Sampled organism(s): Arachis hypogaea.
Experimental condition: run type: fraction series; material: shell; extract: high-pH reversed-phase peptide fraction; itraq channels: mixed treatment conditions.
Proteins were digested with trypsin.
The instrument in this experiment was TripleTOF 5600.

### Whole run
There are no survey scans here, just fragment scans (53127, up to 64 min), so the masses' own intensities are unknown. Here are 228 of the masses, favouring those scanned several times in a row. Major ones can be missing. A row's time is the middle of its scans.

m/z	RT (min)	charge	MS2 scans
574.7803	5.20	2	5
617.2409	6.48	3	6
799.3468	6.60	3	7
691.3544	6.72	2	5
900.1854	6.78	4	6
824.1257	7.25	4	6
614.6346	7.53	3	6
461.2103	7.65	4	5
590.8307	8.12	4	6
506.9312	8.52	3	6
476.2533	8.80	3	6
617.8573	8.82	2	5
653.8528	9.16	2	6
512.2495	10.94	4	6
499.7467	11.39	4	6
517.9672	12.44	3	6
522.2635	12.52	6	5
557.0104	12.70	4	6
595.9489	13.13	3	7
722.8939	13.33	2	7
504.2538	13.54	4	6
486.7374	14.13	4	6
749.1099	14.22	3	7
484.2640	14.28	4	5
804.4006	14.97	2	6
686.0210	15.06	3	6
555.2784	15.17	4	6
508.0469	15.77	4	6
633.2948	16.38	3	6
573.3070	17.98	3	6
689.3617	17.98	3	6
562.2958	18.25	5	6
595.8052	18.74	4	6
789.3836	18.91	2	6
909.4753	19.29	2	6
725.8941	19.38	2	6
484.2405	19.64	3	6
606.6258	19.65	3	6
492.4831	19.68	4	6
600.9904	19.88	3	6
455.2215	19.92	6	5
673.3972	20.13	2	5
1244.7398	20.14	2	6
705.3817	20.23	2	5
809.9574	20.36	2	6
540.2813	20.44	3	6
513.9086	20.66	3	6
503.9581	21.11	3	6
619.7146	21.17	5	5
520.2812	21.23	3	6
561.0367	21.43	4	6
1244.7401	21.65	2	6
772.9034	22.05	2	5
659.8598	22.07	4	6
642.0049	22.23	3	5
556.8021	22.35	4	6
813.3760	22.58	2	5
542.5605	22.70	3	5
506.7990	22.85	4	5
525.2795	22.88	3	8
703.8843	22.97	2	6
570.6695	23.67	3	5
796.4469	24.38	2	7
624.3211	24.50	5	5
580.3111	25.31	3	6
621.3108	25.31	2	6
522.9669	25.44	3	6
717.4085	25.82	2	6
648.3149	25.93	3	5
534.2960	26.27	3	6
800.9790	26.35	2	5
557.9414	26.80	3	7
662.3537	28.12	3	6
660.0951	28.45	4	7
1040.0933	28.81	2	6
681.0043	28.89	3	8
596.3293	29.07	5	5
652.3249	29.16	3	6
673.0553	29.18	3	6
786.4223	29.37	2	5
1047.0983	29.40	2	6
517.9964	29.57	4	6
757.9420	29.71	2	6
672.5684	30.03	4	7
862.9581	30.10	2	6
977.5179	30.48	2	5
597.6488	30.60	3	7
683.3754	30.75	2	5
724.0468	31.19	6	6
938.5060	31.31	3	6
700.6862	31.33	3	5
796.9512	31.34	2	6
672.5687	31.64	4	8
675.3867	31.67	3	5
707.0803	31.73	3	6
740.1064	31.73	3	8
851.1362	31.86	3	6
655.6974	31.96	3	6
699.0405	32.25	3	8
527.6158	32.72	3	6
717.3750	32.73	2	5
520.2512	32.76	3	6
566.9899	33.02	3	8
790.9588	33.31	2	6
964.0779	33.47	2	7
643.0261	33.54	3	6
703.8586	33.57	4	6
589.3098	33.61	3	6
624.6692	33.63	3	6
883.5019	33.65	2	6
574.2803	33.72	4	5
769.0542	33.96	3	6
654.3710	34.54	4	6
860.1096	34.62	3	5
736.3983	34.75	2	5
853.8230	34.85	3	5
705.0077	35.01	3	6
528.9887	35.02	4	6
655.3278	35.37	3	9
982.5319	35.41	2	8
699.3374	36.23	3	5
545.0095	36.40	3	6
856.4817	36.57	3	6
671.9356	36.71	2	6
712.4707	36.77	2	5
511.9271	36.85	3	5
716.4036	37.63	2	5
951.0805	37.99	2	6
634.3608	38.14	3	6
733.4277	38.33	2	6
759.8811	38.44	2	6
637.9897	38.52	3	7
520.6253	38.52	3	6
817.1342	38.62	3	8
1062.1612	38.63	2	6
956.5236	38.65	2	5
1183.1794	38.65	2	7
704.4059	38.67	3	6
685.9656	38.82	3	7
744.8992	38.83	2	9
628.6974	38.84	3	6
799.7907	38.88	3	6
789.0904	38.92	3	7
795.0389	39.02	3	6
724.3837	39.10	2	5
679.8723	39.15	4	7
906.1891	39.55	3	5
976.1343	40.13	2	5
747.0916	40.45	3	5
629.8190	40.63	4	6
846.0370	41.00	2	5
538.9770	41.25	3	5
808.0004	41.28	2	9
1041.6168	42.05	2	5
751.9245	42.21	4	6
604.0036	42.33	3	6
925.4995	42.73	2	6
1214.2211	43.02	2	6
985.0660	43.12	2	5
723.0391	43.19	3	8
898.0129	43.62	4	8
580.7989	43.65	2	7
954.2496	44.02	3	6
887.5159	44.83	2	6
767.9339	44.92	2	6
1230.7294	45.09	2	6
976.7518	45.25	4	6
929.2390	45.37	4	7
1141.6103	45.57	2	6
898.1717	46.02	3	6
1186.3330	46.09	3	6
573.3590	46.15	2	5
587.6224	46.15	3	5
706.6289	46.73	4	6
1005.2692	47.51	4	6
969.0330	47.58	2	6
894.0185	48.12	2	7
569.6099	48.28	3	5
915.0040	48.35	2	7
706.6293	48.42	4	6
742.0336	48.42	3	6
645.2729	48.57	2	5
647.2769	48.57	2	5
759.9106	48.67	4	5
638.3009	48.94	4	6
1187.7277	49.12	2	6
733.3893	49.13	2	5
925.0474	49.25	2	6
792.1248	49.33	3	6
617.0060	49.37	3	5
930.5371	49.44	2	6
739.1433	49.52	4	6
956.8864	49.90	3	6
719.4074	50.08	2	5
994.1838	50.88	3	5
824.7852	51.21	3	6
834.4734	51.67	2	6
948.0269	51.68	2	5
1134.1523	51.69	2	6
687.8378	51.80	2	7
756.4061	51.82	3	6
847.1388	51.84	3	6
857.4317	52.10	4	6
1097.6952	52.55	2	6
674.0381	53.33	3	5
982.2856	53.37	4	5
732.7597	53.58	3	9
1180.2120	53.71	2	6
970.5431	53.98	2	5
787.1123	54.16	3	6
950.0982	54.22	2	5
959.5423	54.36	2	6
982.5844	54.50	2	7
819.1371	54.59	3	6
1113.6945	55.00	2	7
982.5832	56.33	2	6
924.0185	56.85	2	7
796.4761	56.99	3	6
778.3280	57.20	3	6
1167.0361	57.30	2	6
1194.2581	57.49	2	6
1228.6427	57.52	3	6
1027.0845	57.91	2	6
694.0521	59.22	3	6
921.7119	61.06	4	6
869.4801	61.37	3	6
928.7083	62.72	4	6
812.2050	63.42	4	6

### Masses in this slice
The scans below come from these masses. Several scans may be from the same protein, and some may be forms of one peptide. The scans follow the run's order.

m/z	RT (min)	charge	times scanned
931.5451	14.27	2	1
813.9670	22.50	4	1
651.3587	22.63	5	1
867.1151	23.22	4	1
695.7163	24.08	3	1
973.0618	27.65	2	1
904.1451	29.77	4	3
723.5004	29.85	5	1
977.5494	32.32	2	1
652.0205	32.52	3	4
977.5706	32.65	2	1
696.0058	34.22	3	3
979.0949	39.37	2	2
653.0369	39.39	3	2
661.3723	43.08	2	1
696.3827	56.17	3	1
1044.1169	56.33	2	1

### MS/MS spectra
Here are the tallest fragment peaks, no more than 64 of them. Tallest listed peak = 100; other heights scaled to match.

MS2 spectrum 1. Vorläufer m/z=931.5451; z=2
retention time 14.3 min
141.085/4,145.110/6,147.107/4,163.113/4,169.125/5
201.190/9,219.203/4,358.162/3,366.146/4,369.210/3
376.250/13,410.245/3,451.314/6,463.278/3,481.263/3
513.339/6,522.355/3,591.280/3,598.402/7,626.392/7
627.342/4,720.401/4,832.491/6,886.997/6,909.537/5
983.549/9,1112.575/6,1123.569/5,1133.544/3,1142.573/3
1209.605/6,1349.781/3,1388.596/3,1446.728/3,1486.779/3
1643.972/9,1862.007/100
Interpretation: [iTRAQ8plex]-AHILEDEK[iTRAQ8plex]VEA
P(correct): 99%
Fragment matches:
358.162 → int. LED
376.250 → b1
598.402 → a3
626.392 → b3
886.997 → b10^2+
983.549 → b6
1112.575 → b7
1123.569 → y7
1486.779 → y10
1643.972 → b9

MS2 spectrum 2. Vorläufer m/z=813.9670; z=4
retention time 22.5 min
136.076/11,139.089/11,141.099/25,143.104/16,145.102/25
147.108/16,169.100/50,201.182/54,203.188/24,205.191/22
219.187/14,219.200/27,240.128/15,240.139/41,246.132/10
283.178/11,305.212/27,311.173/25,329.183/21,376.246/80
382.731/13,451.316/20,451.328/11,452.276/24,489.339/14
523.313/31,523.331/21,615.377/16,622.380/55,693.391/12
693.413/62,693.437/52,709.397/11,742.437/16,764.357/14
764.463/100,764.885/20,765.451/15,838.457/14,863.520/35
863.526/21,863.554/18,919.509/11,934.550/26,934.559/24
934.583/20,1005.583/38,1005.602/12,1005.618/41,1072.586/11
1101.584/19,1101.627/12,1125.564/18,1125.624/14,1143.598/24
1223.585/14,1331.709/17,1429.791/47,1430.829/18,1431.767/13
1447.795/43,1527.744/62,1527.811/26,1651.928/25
Interpretation: [iTRAQ8plex]-FAVAAVAAPAAATGGAPAAAAK[iTRAQ8plex]EEEK[iTRAQ8plex]
P(correct): 99%
Fragment matches:
305.212 → cleaved tag
451.316 → y1
452.276 → b1
523.313 → b2
622.380 → b3
693.413 → b4
709.397 → y3
742.437 → y8^2+
764.463 → b5
838.457 → y4
863.526 → b6
934.559 → b7
1005.602 → b8
1651.928 → y10

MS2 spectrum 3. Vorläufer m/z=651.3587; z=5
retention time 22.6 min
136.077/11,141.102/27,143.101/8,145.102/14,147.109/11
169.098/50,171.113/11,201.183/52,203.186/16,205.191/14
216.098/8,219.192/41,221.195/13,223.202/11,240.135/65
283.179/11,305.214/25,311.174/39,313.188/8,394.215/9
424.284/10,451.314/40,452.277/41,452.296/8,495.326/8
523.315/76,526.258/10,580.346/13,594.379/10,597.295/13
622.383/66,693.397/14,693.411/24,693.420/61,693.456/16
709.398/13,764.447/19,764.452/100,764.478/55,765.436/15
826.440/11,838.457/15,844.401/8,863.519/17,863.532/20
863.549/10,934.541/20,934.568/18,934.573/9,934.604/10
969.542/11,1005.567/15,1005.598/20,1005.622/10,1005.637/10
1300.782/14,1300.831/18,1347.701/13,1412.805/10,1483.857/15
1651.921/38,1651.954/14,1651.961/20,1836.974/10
The same neutral mass as scan 2, at another charge and at about the same time. Shared peaks include that scan's b5, b6, b7, b8, y1, y3, y4 and y10.
Interpretation: [iTRAQ8plex]-FAVAAVAAPAAATGGAPAAAAK[iTRAQ8plex]EEEK[iTRAQ8plex]
P(correct): 99%
Fragment matches:
216.098 → int. TGG
240.135 → int. AAP
305.214 → cleaved tag
424.284 → a1
451.314 → y1
452.277 → b1
495.326 → a2
523.315 → b2
580.346 → y2
594.379 → a3
622.383 → b3
693.420 → b4
709.398 → y3
764.452 → b5
838.457 → y4
863.532 → b6
934.541 → y25^3+
934.568 → b7
969.542 → y14^2+
1005.598 → b8
1412.805 → y7
1483.857 → y8
1651.954 → y10

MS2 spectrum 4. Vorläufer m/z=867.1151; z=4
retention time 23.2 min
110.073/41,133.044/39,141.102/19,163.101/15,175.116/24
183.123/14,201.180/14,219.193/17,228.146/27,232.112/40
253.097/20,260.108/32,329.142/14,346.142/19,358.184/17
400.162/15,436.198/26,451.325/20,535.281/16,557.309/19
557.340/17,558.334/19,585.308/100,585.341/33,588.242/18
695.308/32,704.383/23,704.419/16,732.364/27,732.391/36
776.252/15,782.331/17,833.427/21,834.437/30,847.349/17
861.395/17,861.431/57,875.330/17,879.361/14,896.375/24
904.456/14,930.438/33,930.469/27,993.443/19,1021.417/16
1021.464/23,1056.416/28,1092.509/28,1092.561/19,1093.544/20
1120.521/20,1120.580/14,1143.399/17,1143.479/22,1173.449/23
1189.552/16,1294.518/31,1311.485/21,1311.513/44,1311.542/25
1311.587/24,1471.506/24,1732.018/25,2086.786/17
Interpretation: RAPPYFEC[Carbamidomethyl]VC[Carbamidomethyl]VDTFDHC[Carbamidomethyl]PASC[Carbamidomethyl]NSC[Carbamidomethyl]VC[Carbamidomethyl]TR
P(correct): 99%
Fragment matches:
110.073 → imm H
133.044 → imm C(cam)
163.101 → b3^2+
175.116 → y1
228.146 → b2
358.184 → b6-NH3^2+
400.162 → int. FDH
436.198 → y3
585.308 → b5
695.308 → y5
732.391 → b6
782.331 → y6
861.431 → b7
879.361 → y7-NH3
896.375 → y7
1021.464 → b8
1056.416 → y8
1120.521 → b9
1173.449 → y19^2+
1294.518 → y11-NH3
1311.513 → y11
2086.786 → y17

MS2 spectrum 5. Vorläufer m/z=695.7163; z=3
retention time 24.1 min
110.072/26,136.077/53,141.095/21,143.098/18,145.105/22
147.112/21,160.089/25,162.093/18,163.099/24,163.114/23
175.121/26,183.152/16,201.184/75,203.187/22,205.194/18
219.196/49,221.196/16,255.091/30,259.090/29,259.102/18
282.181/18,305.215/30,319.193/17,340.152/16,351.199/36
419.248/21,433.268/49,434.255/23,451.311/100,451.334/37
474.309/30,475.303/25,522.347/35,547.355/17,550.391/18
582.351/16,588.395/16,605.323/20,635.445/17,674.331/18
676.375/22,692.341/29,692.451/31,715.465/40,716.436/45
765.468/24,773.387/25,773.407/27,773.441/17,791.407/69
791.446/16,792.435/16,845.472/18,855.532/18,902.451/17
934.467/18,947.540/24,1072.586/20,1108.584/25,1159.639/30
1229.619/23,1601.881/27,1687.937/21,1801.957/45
Interpretation: [iTRAQ8plex]-DANSVPLASAYGLAK[iTRAQ8plex]
P(correct): 99%
Fragment matches:
136.077 → imm Y
451.311 → y1
522.347 → y2
605.323 → b3
635.445 → y3
674.331 → b4-H2O
692.341 → b4
692.451 → y4
773.407 → b5-H2O
791.407 → b5
855.532 → y5
1072.586 → b8
1159.639 → b9

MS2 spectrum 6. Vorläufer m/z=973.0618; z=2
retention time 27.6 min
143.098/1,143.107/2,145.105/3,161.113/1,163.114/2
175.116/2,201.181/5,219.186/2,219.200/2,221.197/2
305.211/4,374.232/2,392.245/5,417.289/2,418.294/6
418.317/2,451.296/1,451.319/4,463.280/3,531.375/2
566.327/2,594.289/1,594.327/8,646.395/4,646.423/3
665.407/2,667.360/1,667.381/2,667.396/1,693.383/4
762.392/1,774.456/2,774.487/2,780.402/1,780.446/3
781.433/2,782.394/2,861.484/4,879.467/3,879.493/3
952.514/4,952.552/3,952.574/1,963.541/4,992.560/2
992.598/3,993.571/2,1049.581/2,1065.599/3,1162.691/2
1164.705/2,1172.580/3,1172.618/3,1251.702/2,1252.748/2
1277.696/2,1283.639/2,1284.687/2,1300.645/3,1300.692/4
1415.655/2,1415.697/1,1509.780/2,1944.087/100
Interpretation: [iTRAQ8plex]-SAMVSVIGLDSEK[iTRAQ8plex] at M+1
P(correct): 99%
Fragment matches:
305.211 → cleaved tag
392.245 → b1
451.319 → y1
463.280 → b2
566.327 → a3
594.327 → b3
667.381 → y10-NH3^2+
667.396 → y3
693.383 → b4
861.484 → b6-H2O
879.493 → b6
952.514 → y6
963.541 → precursor-H2O^2+
992.560 → b7
993.571 → b7 iso1
1049.581 → b8
1065.599 → y7
1162.691 → b9
1251.702 → y9
1277.696 → b10
1944.087 → precursor

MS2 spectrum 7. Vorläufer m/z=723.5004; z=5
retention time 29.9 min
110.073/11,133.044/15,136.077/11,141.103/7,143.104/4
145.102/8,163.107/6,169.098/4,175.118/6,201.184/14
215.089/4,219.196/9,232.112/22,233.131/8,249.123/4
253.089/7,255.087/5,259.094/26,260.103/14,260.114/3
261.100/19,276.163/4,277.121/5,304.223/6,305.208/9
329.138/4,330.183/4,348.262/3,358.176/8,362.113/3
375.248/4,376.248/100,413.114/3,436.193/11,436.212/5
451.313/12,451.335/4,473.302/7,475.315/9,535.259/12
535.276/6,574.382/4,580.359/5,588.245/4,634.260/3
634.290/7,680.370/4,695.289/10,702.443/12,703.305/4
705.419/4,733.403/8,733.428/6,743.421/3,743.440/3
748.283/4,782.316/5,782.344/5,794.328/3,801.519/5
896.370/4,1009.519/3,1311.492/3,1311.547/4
Compared with scan 4, the neutral mass is about 148.03 Da heavier. Recurring here: scan 4's y1, y3, y6 and y7.
Interpretation: [iTRAQ8plex]-APPYFEC[Carbamidomethyl]VC[Carbamidomethyl]VDTFDHC[Carbamidomethyl]PASC[Carbamidomethyl]NSC[Carbamidomethyl]VC[Carbamidomethyl]TR
P(correct): 90%
Fragment matches:
110.073 → imm H
136.077 → imm Y
175.118 → y1
276.163 → y2
305.208 → cleaved tag
358.176 → int. PPY
362.113 → int. SC[Carbamidomethyl]N
376.248 → b1
436.193 → y3
473.302 → b2
535.259 → y4
695.289 → y5
705.419 → a4
733.428 → b4
782.316 → y6
896.370 → y7
1009.519 → b6
1311.547 → y11

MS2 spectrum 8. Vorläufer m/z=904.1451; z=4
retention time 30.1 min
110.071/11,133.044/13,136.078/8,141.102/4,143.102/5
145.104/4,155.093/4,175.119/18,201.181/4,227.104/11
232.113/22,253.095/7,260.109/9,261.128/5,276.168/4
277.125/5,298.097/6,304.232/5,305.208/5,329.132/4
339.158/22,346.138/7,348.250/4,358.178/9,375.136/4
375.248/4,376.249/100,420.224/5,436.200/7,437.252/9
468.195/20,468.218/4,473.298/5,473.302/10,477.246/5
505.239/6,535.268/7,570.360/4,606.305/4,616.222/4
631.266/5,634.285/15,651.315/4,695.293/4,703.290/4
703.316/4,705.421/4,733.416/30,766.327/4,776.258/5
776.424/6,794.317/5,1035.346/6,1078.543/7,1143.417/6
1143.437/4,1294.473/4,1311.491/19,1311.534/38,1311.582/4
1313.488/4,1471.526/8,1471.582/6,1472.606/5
Same neutral mass as scan 7, at another charge and at about the same time. The peaks in common include scan 7's b2, b4, y1, y2, y3, y4, y5 and y11.
Interpretation: [iTRAQ8plex]-APPYFEC[Carbamidomethyl]VC[Carbamidomethyl]VDTFDHC[Carbamidomethyl]PASC[Carbamidomethyl]NSC[Carbamidomethyl]VC[Carbamidomethyl]TR
P(correct): 90%
Fragment matches:
110.071 → imm H
133.044 → imm C(cam)
136.078 → imm Y
175.119 → y1
232.113 → int. C[Carbamidomethyl]V-CO
253.095 → int. DH
260.109 → int. C[Carbamidomethyl]V
276.168 → y2
298.097 → int. HC[Carbamidomethyl]
329.132 → int. C[Carbamidomethyl]PA
348.250 → a1
358.178 → int. PPY
375.136 → int. C[Carbamidomethyl]VD
376.249 → b1
436.200 → y3
473.302 → b2
535.268 → y4
570.360 → b3
695.293 → y5
705.421 → a4
733.416 → b4
794.317 → int. PPYFEC[Carbamidomethyl]
1143.437 → y9
1294.473 → y11-NH3
1311.534 → y11
1471.582 → y12

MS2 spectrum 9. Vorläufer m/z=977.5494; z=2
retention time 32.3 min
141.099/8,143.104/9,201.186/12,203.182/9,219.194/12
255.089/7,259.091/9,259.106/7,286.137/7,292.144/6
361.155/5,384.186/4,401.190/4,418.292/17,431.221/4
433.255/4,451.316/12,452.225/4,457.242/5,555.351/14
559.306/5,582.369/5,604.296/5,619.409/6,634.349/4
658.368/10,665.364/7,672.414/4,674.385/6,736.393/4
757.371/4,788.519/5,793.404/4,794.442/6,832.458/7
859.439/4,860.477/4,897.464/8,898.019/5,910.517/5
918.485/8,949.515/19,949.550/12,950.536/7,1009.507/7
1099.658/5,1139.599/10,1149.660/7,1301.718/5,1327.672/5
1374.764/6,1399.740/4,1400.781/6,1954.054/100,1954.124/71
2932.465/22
Interpretation: [iTRAQ8plex]-LHLFELEGEMK[iTRAQ8plex]
P(correct): 90%
Fragment matches:
418.292 → b1
451.316 → y1
555.351 → b2
582.369 → y2
897.464 → y5
1139.599 → y7
1399.740 → y9

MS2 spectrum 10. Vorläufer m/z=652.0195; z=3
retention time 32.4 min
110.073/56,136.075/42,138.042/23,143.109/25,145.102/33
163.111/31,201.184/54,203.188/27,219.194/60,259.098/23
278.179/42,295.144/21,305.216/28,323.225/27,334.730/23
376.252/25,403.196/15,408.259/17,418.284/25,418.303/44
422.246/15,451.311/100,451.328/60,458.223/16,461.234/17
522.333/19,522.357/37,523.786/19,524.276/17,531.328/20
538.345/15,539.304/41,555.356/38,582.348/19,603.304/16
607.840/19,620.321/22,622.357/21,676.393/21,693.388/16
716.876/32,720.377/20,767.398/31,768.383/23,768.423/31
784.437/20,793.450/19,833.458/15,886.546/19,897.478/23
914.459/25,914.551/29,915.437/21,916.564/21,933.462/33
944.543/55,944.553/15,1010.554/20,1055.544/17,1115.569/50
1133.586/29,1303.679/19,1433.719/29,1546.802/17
The same neutral mass as scan 9, at another charge and at about the same time. Shared peaks include scan 9's b2, y1 and y5.
Interpretation: [iTRAQ8plex]-LHLFELEGEMK[iTRAQ8plex]
P(correct): 99%
Fragment matches:
110.073 → imm H
278.179 → b2^2+
305.216 → cleaved tag
334.730 → b3^2+
408.259 → b4^2+
418.303 → b1
451.311 → y1
555.356 → b2
582.348 → y2
622.357 → b8^2+
693.388 → y3-H2O
768.423 → y4
897.478 → y5
916.564 → a5
944.553 → b5
1010.554 → y6

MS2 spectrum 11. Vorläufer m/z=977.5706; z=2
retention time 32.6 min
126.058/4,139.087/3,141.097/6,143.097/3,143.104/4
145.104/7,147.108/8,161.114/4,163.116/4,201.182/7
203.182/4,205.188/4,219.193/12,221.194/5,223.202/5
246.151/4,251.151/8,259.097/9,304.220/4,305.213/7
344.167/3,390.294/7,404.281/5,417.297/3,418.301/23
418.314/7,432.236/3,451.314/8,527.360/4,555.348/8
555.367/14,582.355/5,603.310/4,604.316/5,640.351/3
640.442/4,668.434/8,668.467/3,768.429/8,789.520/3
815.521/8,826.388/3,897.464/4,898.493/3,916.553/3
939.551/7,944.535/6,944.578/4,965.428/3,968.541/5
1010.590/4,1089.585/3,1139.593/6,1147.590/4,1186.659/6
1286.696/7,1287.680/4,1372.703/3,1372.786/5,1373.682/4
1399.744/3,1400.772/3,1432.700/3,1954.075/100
The same precursor as scan 9 and at about the same time. Recurring here: that scan's b1, b2, y1, y2, y5, y7 and y9.
Interpretation: [iTRAQ8plex]-LHLFELEGEMK[iTRAQ8plex]
P(correct): 99%
Fragment matches:
305.213 → cleaved tag
390.294 → a1
418.301 → b1
451.314 → y1
527.360 → a2
555.348 → b2
582.355 → y2
640.442 → a3
668.434 → b3
768.429 → y4
815.521 → b4
897.464 → y5
916.553 → a5
944.535 → b5
968.541 → precursor-H2O^2+
1139.593 → y7
1186.659 → b7
1399.744 → y9
1954.075 → precursor

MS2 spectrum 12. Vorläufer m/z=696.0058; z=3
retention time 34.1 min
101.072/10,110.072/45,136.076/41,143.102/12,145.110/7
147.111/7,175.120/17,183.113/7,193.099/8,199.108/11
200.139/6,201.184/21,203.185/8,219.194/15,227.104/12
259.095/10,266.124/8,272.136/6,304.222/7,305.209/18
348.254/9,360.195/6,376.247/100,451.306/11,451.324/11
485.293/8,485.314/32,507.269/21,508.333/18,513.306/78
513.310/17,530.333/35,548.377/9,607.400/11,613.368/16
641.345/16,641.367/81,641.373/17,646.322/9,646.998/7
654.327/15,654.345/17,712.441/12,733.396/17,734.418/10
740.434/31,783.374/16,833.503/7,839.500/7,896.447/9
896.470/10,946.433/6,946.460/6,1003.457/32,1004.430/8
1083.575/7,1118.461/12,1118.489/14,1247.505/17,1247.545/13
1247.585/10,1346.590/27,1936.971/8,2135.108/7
Interpretation: [iTRAQ8plex]-AHQVVEDGYEFFANR
P(correct): 99%
Fragment matches:
110.072 → imm H
136.076 → imm Y
175.120 → y1
266.124 → int. HQ
272.136 → y2-NH3
305.209 → cleaved tag
348.254 → a1
360.195 → y3
376.247 → b1
485.314 → a2
507.269 → y4
513.310 → b2
613.368 → a3
641.367 → b3
654.327 → y5
712.441 → a4
740.434 → b4
783.374 → y6
839.500 → b5
946.433 → y7
1003.457 → y8
1083.575 → b7
1118.489 → y9
1247.545 → y10
1346.590 → y11

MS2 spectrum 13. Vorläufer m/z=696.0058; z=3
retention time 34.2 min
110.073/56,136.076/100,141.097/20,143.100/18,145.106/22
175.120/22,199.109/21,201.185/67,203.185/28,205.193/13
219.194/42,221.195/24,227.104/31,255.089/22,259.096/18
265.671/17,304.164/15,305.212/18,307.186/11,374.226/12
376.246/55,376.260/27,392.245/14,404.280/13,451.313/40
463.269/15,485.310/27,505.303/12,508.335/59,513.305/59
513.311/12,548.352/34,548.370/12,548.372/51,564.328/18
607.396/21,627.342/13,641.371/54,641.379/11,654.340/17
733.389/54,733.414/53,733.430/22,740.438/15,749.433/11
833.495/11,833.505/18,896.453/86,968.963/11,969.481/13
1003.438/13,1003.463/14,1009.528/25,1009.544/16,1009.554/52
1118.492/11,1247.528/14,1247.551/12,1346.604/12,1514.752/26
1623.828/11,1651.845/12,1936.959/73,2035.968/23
Same precursor as scan 12 and at about the same time. The peaks in common include scan 12's b3, b4, y1, y5, y8, y9, y10 and y11.
Interpretation: [iTRAQ8plex]-AHQVVEDGYEFFANR
P(correct): 99%
Fragment matches:
110.073 → imm H
136.076 → imm Y
175.120 → y1
305.212 → cleaved tag
376.246 → b1
485.310 → a2
513.311 → b2
641.371 → b3
654.340 → y5
740.438 → b4
1003.463 → y8
1118.492 → y9
1247.528 → y10
1346.604 → y11

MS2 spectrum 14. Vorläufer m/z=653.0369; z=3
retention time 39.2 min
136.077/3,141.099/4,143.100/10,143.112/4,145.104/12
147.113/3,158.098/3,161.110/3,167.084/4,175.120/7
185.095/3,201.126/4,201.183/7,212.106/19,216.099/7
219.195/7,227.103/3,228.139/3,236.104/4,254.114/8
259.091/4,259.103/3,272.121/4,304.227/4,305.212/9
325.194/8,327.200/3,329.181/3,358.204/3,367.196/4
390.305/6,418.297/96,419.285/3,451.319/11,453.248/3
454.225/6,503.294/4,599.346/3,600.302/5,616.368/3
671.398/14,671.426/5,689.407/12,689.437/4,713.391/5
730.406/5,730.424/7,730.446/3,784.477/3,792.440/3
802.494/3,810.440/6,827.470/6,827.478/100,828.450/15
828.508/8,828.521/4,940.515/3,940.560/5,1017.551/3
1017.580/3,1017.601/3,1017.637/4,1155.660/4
Interpretation: [iTRAQ8plex]-IPSSLSQIPNLQSLR
P(correct): 99%
Fragment matches:
175.120 → y1
305.212 → cleaved tag
329.181 → int. LSQ
358.204 → y3-NH3
390.305 → a1
418.297 → b1
453.248 → int. QIPN
503.294 → y4
599.346 → y5-NH3
600.302 → int. PSSLSQ
616.368 → y5
671.398 → b4-H2O
689.407 → b4
713.391 → y6-NH3
730.424 → y6
784.477 → b5-H2O
802.494 → b5
810.440 → y7-NH3
827.470 → y7
940.560 → y8
1017.580 → b7
1155.660 → y10

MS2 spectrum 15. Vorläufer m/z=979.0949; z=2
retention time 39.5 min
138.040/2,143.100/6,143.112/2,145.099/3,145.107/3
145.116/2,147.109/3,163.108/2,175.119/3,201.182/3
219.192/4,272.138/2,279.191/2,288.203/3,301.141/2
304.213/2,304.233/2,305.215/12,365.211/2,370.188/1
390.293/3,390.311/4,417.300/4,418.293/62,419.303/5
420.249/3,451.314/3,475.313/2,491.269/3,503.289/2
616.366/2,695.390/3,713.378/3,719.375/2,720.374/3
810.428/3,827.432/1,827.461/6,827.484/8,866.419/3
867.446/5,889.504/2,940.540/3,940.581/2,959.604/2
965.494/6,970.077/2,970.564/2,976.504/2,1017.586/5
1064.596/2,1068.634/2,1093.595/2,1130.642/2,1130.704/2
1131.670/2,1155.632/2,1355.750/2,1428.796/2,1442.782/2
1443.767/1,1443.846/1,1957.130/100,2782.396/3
Same neutral mass as scan 14, in a different charge state and at about the same time. Recurring here: that scan's b1, b7, y1, y4, y5, y7 and y8.
Interpretation: [iTRAQ8plex]-IPSSLSQIPNLQSLR
P(correct): 99%
Fragment matches:
175.119 → y1
288.203 → y2
390.293 → a1
418.293 → b1
503.289 → y4
616.366 → y5
713.378 → y13-NH3^2+
810.428 → y7-NH3
827.484 → y7
940.540 → y8
970.077 → precursor-H2O^2+
970.564 → precursor-NH3^2+
1017.586 → b7
1068.634 → y9
1130.642 → b8
1155.632 → y10
1355.750 → y12
1442.782 → y13
1957.130 → precursor

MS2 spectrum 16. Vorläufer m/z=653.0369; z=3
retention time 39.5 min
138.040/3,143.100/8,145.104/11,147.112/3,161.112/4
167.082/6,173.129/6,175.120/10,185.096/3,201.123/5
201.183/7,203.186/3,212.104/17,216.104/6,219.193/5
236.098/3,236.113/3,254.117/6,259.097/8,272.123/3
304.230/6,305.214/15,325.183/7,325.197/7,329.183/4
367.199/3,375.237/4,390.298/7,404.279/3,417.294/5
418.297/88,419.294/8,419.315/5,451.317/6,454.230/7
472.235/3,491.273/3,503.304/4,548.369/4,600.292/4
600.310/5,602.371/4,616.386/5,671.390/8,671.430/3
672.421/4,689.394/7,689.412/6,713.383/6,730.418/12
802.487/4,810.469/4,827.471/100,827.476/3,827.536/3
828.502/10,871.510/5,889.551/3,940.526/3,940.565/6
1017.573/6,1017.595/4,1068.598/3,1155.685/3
Same precursor as scan 14 and at about the same time. The peaks in common include scan 14's b1, b4, b5, b7, y1, y6, y7 and y8.
Interpretation: [iTRAQ8plex]-IPSSLSQIPNLQSLR
P(correct): 99%
Fragment matches:
173.129 → int. SL-CO
175.120 → y1
201.123 → int. SL
212.104 → int. PN
272.123 → int. PSS
305.214 → cleaved tag
329.183 → int. LSQ
375.237 → y3
390.298 → a1
418.297 → b1
602.371 → b3
616.386 → y5
671.390 → b4-H2O
689.412 → b4
713.383 → y6-NH3
730.418 → y6
802.487 → b5
827.471 → y7
871.510 → b6-H2O
940.565 → y8
1017.595 → b7
1068.598 → y9

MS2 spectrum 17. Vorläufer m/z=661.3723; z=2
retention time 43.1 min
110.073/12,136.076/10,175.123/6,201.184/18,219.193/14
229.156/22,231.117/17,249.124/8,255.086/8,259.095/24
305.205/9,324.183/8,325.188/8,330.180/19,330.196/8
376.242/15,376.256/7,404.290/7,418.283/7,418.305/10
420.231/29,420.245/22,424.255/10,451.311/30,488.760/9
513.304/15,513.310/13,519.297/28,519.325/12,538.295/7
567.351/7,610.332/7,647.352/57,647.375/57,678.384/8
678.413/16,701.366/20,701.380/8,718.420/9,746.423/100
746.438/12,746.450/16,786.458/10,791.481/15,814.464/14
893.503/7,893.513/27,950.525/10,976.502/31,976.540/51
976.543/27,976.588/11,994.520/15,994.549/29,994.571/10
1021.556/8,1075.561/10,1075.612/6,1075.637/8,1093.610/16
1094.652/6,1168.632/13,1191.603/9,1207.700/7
Interpretation: [iTRAQ8plex]-DVQVFTVLP
P(correct): 99%
Fragment matches:
229.156 → y2
420.245 → b1
647.375 → b3
746.438 → b4
893.503 → b5
976.540 → b6-H2O
994.549 → b6
1075.612 → b7-H2O
1093.610 → b7

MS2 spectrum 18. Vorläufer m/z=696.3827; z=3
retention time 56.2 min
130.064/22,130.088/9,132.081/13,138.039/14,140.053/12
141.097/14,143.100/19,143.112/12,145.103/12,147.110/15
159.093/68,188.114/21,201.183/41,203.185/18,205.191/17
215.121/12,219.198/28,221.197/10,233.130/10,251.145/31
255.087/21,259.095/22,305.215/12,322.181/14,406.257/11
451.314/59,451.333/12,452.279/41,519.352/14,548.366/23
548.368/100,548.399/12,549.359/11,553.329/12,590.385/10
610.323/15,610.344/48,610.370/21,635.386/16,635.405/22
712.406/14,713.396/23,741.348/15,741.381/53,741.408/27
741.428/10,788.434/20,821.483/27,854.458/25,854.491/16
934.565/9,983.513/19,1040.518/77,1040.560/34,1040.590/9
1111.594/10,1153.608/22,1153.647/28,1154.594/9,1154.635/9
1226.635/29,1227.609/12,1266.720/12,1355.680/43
Interpretation: [iTRAQ8plex]-FTGMIEGLIWSPK[iTRAQ8plex]
P(correct): 99%
Fragment matches:
159.093 → imm W
451.314 → y1
452.279 → b1
548.368 → y2
553.329 → b2
610.344 → b3
635.405 → y3
713.396 → a4
741.381 → b4
821.483 → y4
854.458 → b5
934.565 → y5
983.513 → b6
1153.608 → b8
1266.720 → b9

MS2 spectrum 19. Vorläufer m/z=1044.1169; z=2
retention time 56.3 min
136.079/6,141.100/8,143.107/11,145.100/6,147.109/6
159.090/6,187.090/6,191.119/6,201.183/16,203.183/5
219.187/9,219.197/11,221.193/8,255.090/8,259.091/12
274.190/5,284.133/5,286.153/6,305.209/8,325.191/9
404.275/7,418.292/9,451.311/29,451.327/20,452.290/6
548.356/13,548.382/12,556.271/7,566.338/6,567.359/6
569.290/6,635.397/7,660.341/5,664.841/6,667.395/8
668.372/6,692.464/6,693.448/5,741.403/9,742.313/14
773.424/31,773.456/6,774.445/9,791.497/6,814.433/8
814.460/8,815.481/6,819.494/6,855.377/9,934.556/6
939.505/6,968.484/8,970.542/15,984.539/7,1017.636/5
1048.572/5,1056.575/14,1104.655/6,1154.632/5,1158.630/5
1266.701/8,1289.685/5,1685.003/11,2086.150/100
Same neutral mass as scan 18, at another charge and at about the same time. Shared peaks include scan 18's b1, b9, y1, y2, y3 and y5.
Interpretation: [iTRAQ8plex]-FTGMIEGLIWSPK[iTRAQ8plex]
P(correct): 90%
Fragment matches:
159.090 → imm W
305.209 → cleaved tag
451.311 → y1
452.290 → b1
548.356 → y2
635.397 → y3
741.403 → b4
934.556 → y5
1104.655 → y7
1266.701 → b9

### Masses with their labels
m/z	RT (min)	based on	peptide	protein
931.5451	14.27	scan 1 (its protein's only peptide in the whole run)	[iTRAQ8plex]-AHILEDEK[iTRAQ8plex]VEA	Small ribosomal subunit protein uS5 (A0A444ZUC4) (rests on one peptide)
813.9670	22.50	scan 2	[iTRAQ8plex]-FAVAAVAAPAAATGGAPAAAAK[iTRAQ8plex]EEEK[iTRAQ8plex]	60S acidic ribosomal protein P0 (A0A444YVI6)
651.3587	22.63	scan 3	[iTRAQ8plex]-FAVAAVAAPAAATGGAPAAAAK[iTRAQ8plex]EEEK[iTRAQ8plex]	60S acidic ribosomal protein P0 (A0A444YVI6)
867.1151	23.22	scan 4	RAPPYFEC[Carbamidomethyl]VC[Carbamidomethyl]VDTFDHC[Carbamidomethyl]PASC[Carbamidomethyl]NSC[Carbamidomethyl]VC[Carbamidomethyl]TR	Bowman-Birk type proteinase inhibitor A-II (P01066)
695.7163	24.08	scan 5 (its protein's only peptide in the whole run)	[iTRAQ8plex]-DANSVPLASAYGLAK[iTRAQ8plex]	Serine/threonine-protein phosphatase (A0A444Y729) (rests on one peptide)
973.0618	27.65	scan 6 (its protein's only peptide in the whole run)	[iTRAQ8plex]-SAMVSVIGLDSEK[iTRAQ8plex] at M+1	Malonyl-CoA:ACP transacylase (MAT) domain-containing protein (A0A445EVS9) (rests on one peptide)
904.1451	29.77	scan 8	[iTRAQ8plex]-APPYFEC[Carbamidomethyl]VC[Carbamidomethyl]VDTFDHC[Carbamidomethyl]PASC[Carbamidomethyl]NSC[Carbamidomethyl]VC[Carbamidomethyl]TR	Bowman-Birk type proteinase inhibitor A-II (P01066)
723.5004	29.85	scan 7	[iTRAQ8plex]-APPYFEC[Carbamidomethyl]VC[Carbamidomethyl]VDTFDHC[Carbamidomethyl]PASC[Carbamidomethyl]NSC[Carbamidomethyl]VC[Carbamidomethyl]TR	Bowman-Birk type proteinase inhibitor A-II (P01066)
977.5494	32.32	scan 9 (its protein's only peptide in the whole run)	[iTRAQ8plex]-LHLFELEGEMK[iTRAQ8plex]	Uncharacterized protein (A0A445B100) (rests on one peptide)
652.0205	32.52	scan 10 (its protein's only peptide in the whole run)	[iTRAQ8plex]-LHLFELEGEMK[iTRAQ8plex]	Uncharacterized protein (A0A445B100) (rests on one peptide)
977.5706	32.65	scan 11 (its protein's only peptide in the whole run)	[iTRAQ8plex]-LHLFELEGEMK[iTRAQ8plex]	Uncharacterized protein (A0A445B100) (rests on one peptide)
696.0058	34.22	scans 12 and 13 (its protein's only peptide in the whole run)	[iTRAQ8plex]-AHQVVEDGYEFFANR	Serine/threonine-protein phosphatase (A0A6B9V7B2) (rests on one peptide)
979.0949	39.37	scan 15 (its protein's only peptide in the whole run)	[iTRAQ8plex]-IPSSLSQIPNLQSLR	Leucine-rich repeat-containing N-terminal plant-type domain-containing protein (A0A444YHE1) (rests on one peptide)
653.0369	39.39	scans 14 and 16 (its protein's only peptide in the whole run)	[iTRAQ8plex]-IPSSLSQIPNLQSLR	Leucine-rich repeat-containing N-terminal plant-type domain-containing protein (A0A444YHE1) (rests on one peptide)
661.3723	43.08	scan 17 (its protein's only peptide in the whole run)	[iTRAQ8plex]-DVQVFTVLP	beta-aspartyl-peptidase (A0A445CWB0) (rests on one peptide)
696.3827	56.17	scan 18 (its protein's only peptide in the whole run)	[iTRAQ8plex]-FTGMIEGLIWSPK[iTRAQ8plex]	protein-serine/threonine phosphatase (A0A444X5Z3) (rests on one peptide)
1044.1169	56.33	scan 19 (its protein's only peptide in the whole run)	[iTRAQ8plex]-FTGMIEGLIWSPK[iTRAQ8plex]	protein-serine/threonine phosphatase (A0A444X5Z3) (rests on one peptide)

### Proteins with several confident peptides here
- Scans 4, 7 and 8: 2 peptides of Bowman-Birk type proteinase inhibitor A-II (P01066). These scans cover residues 20-47 of its 70 residues.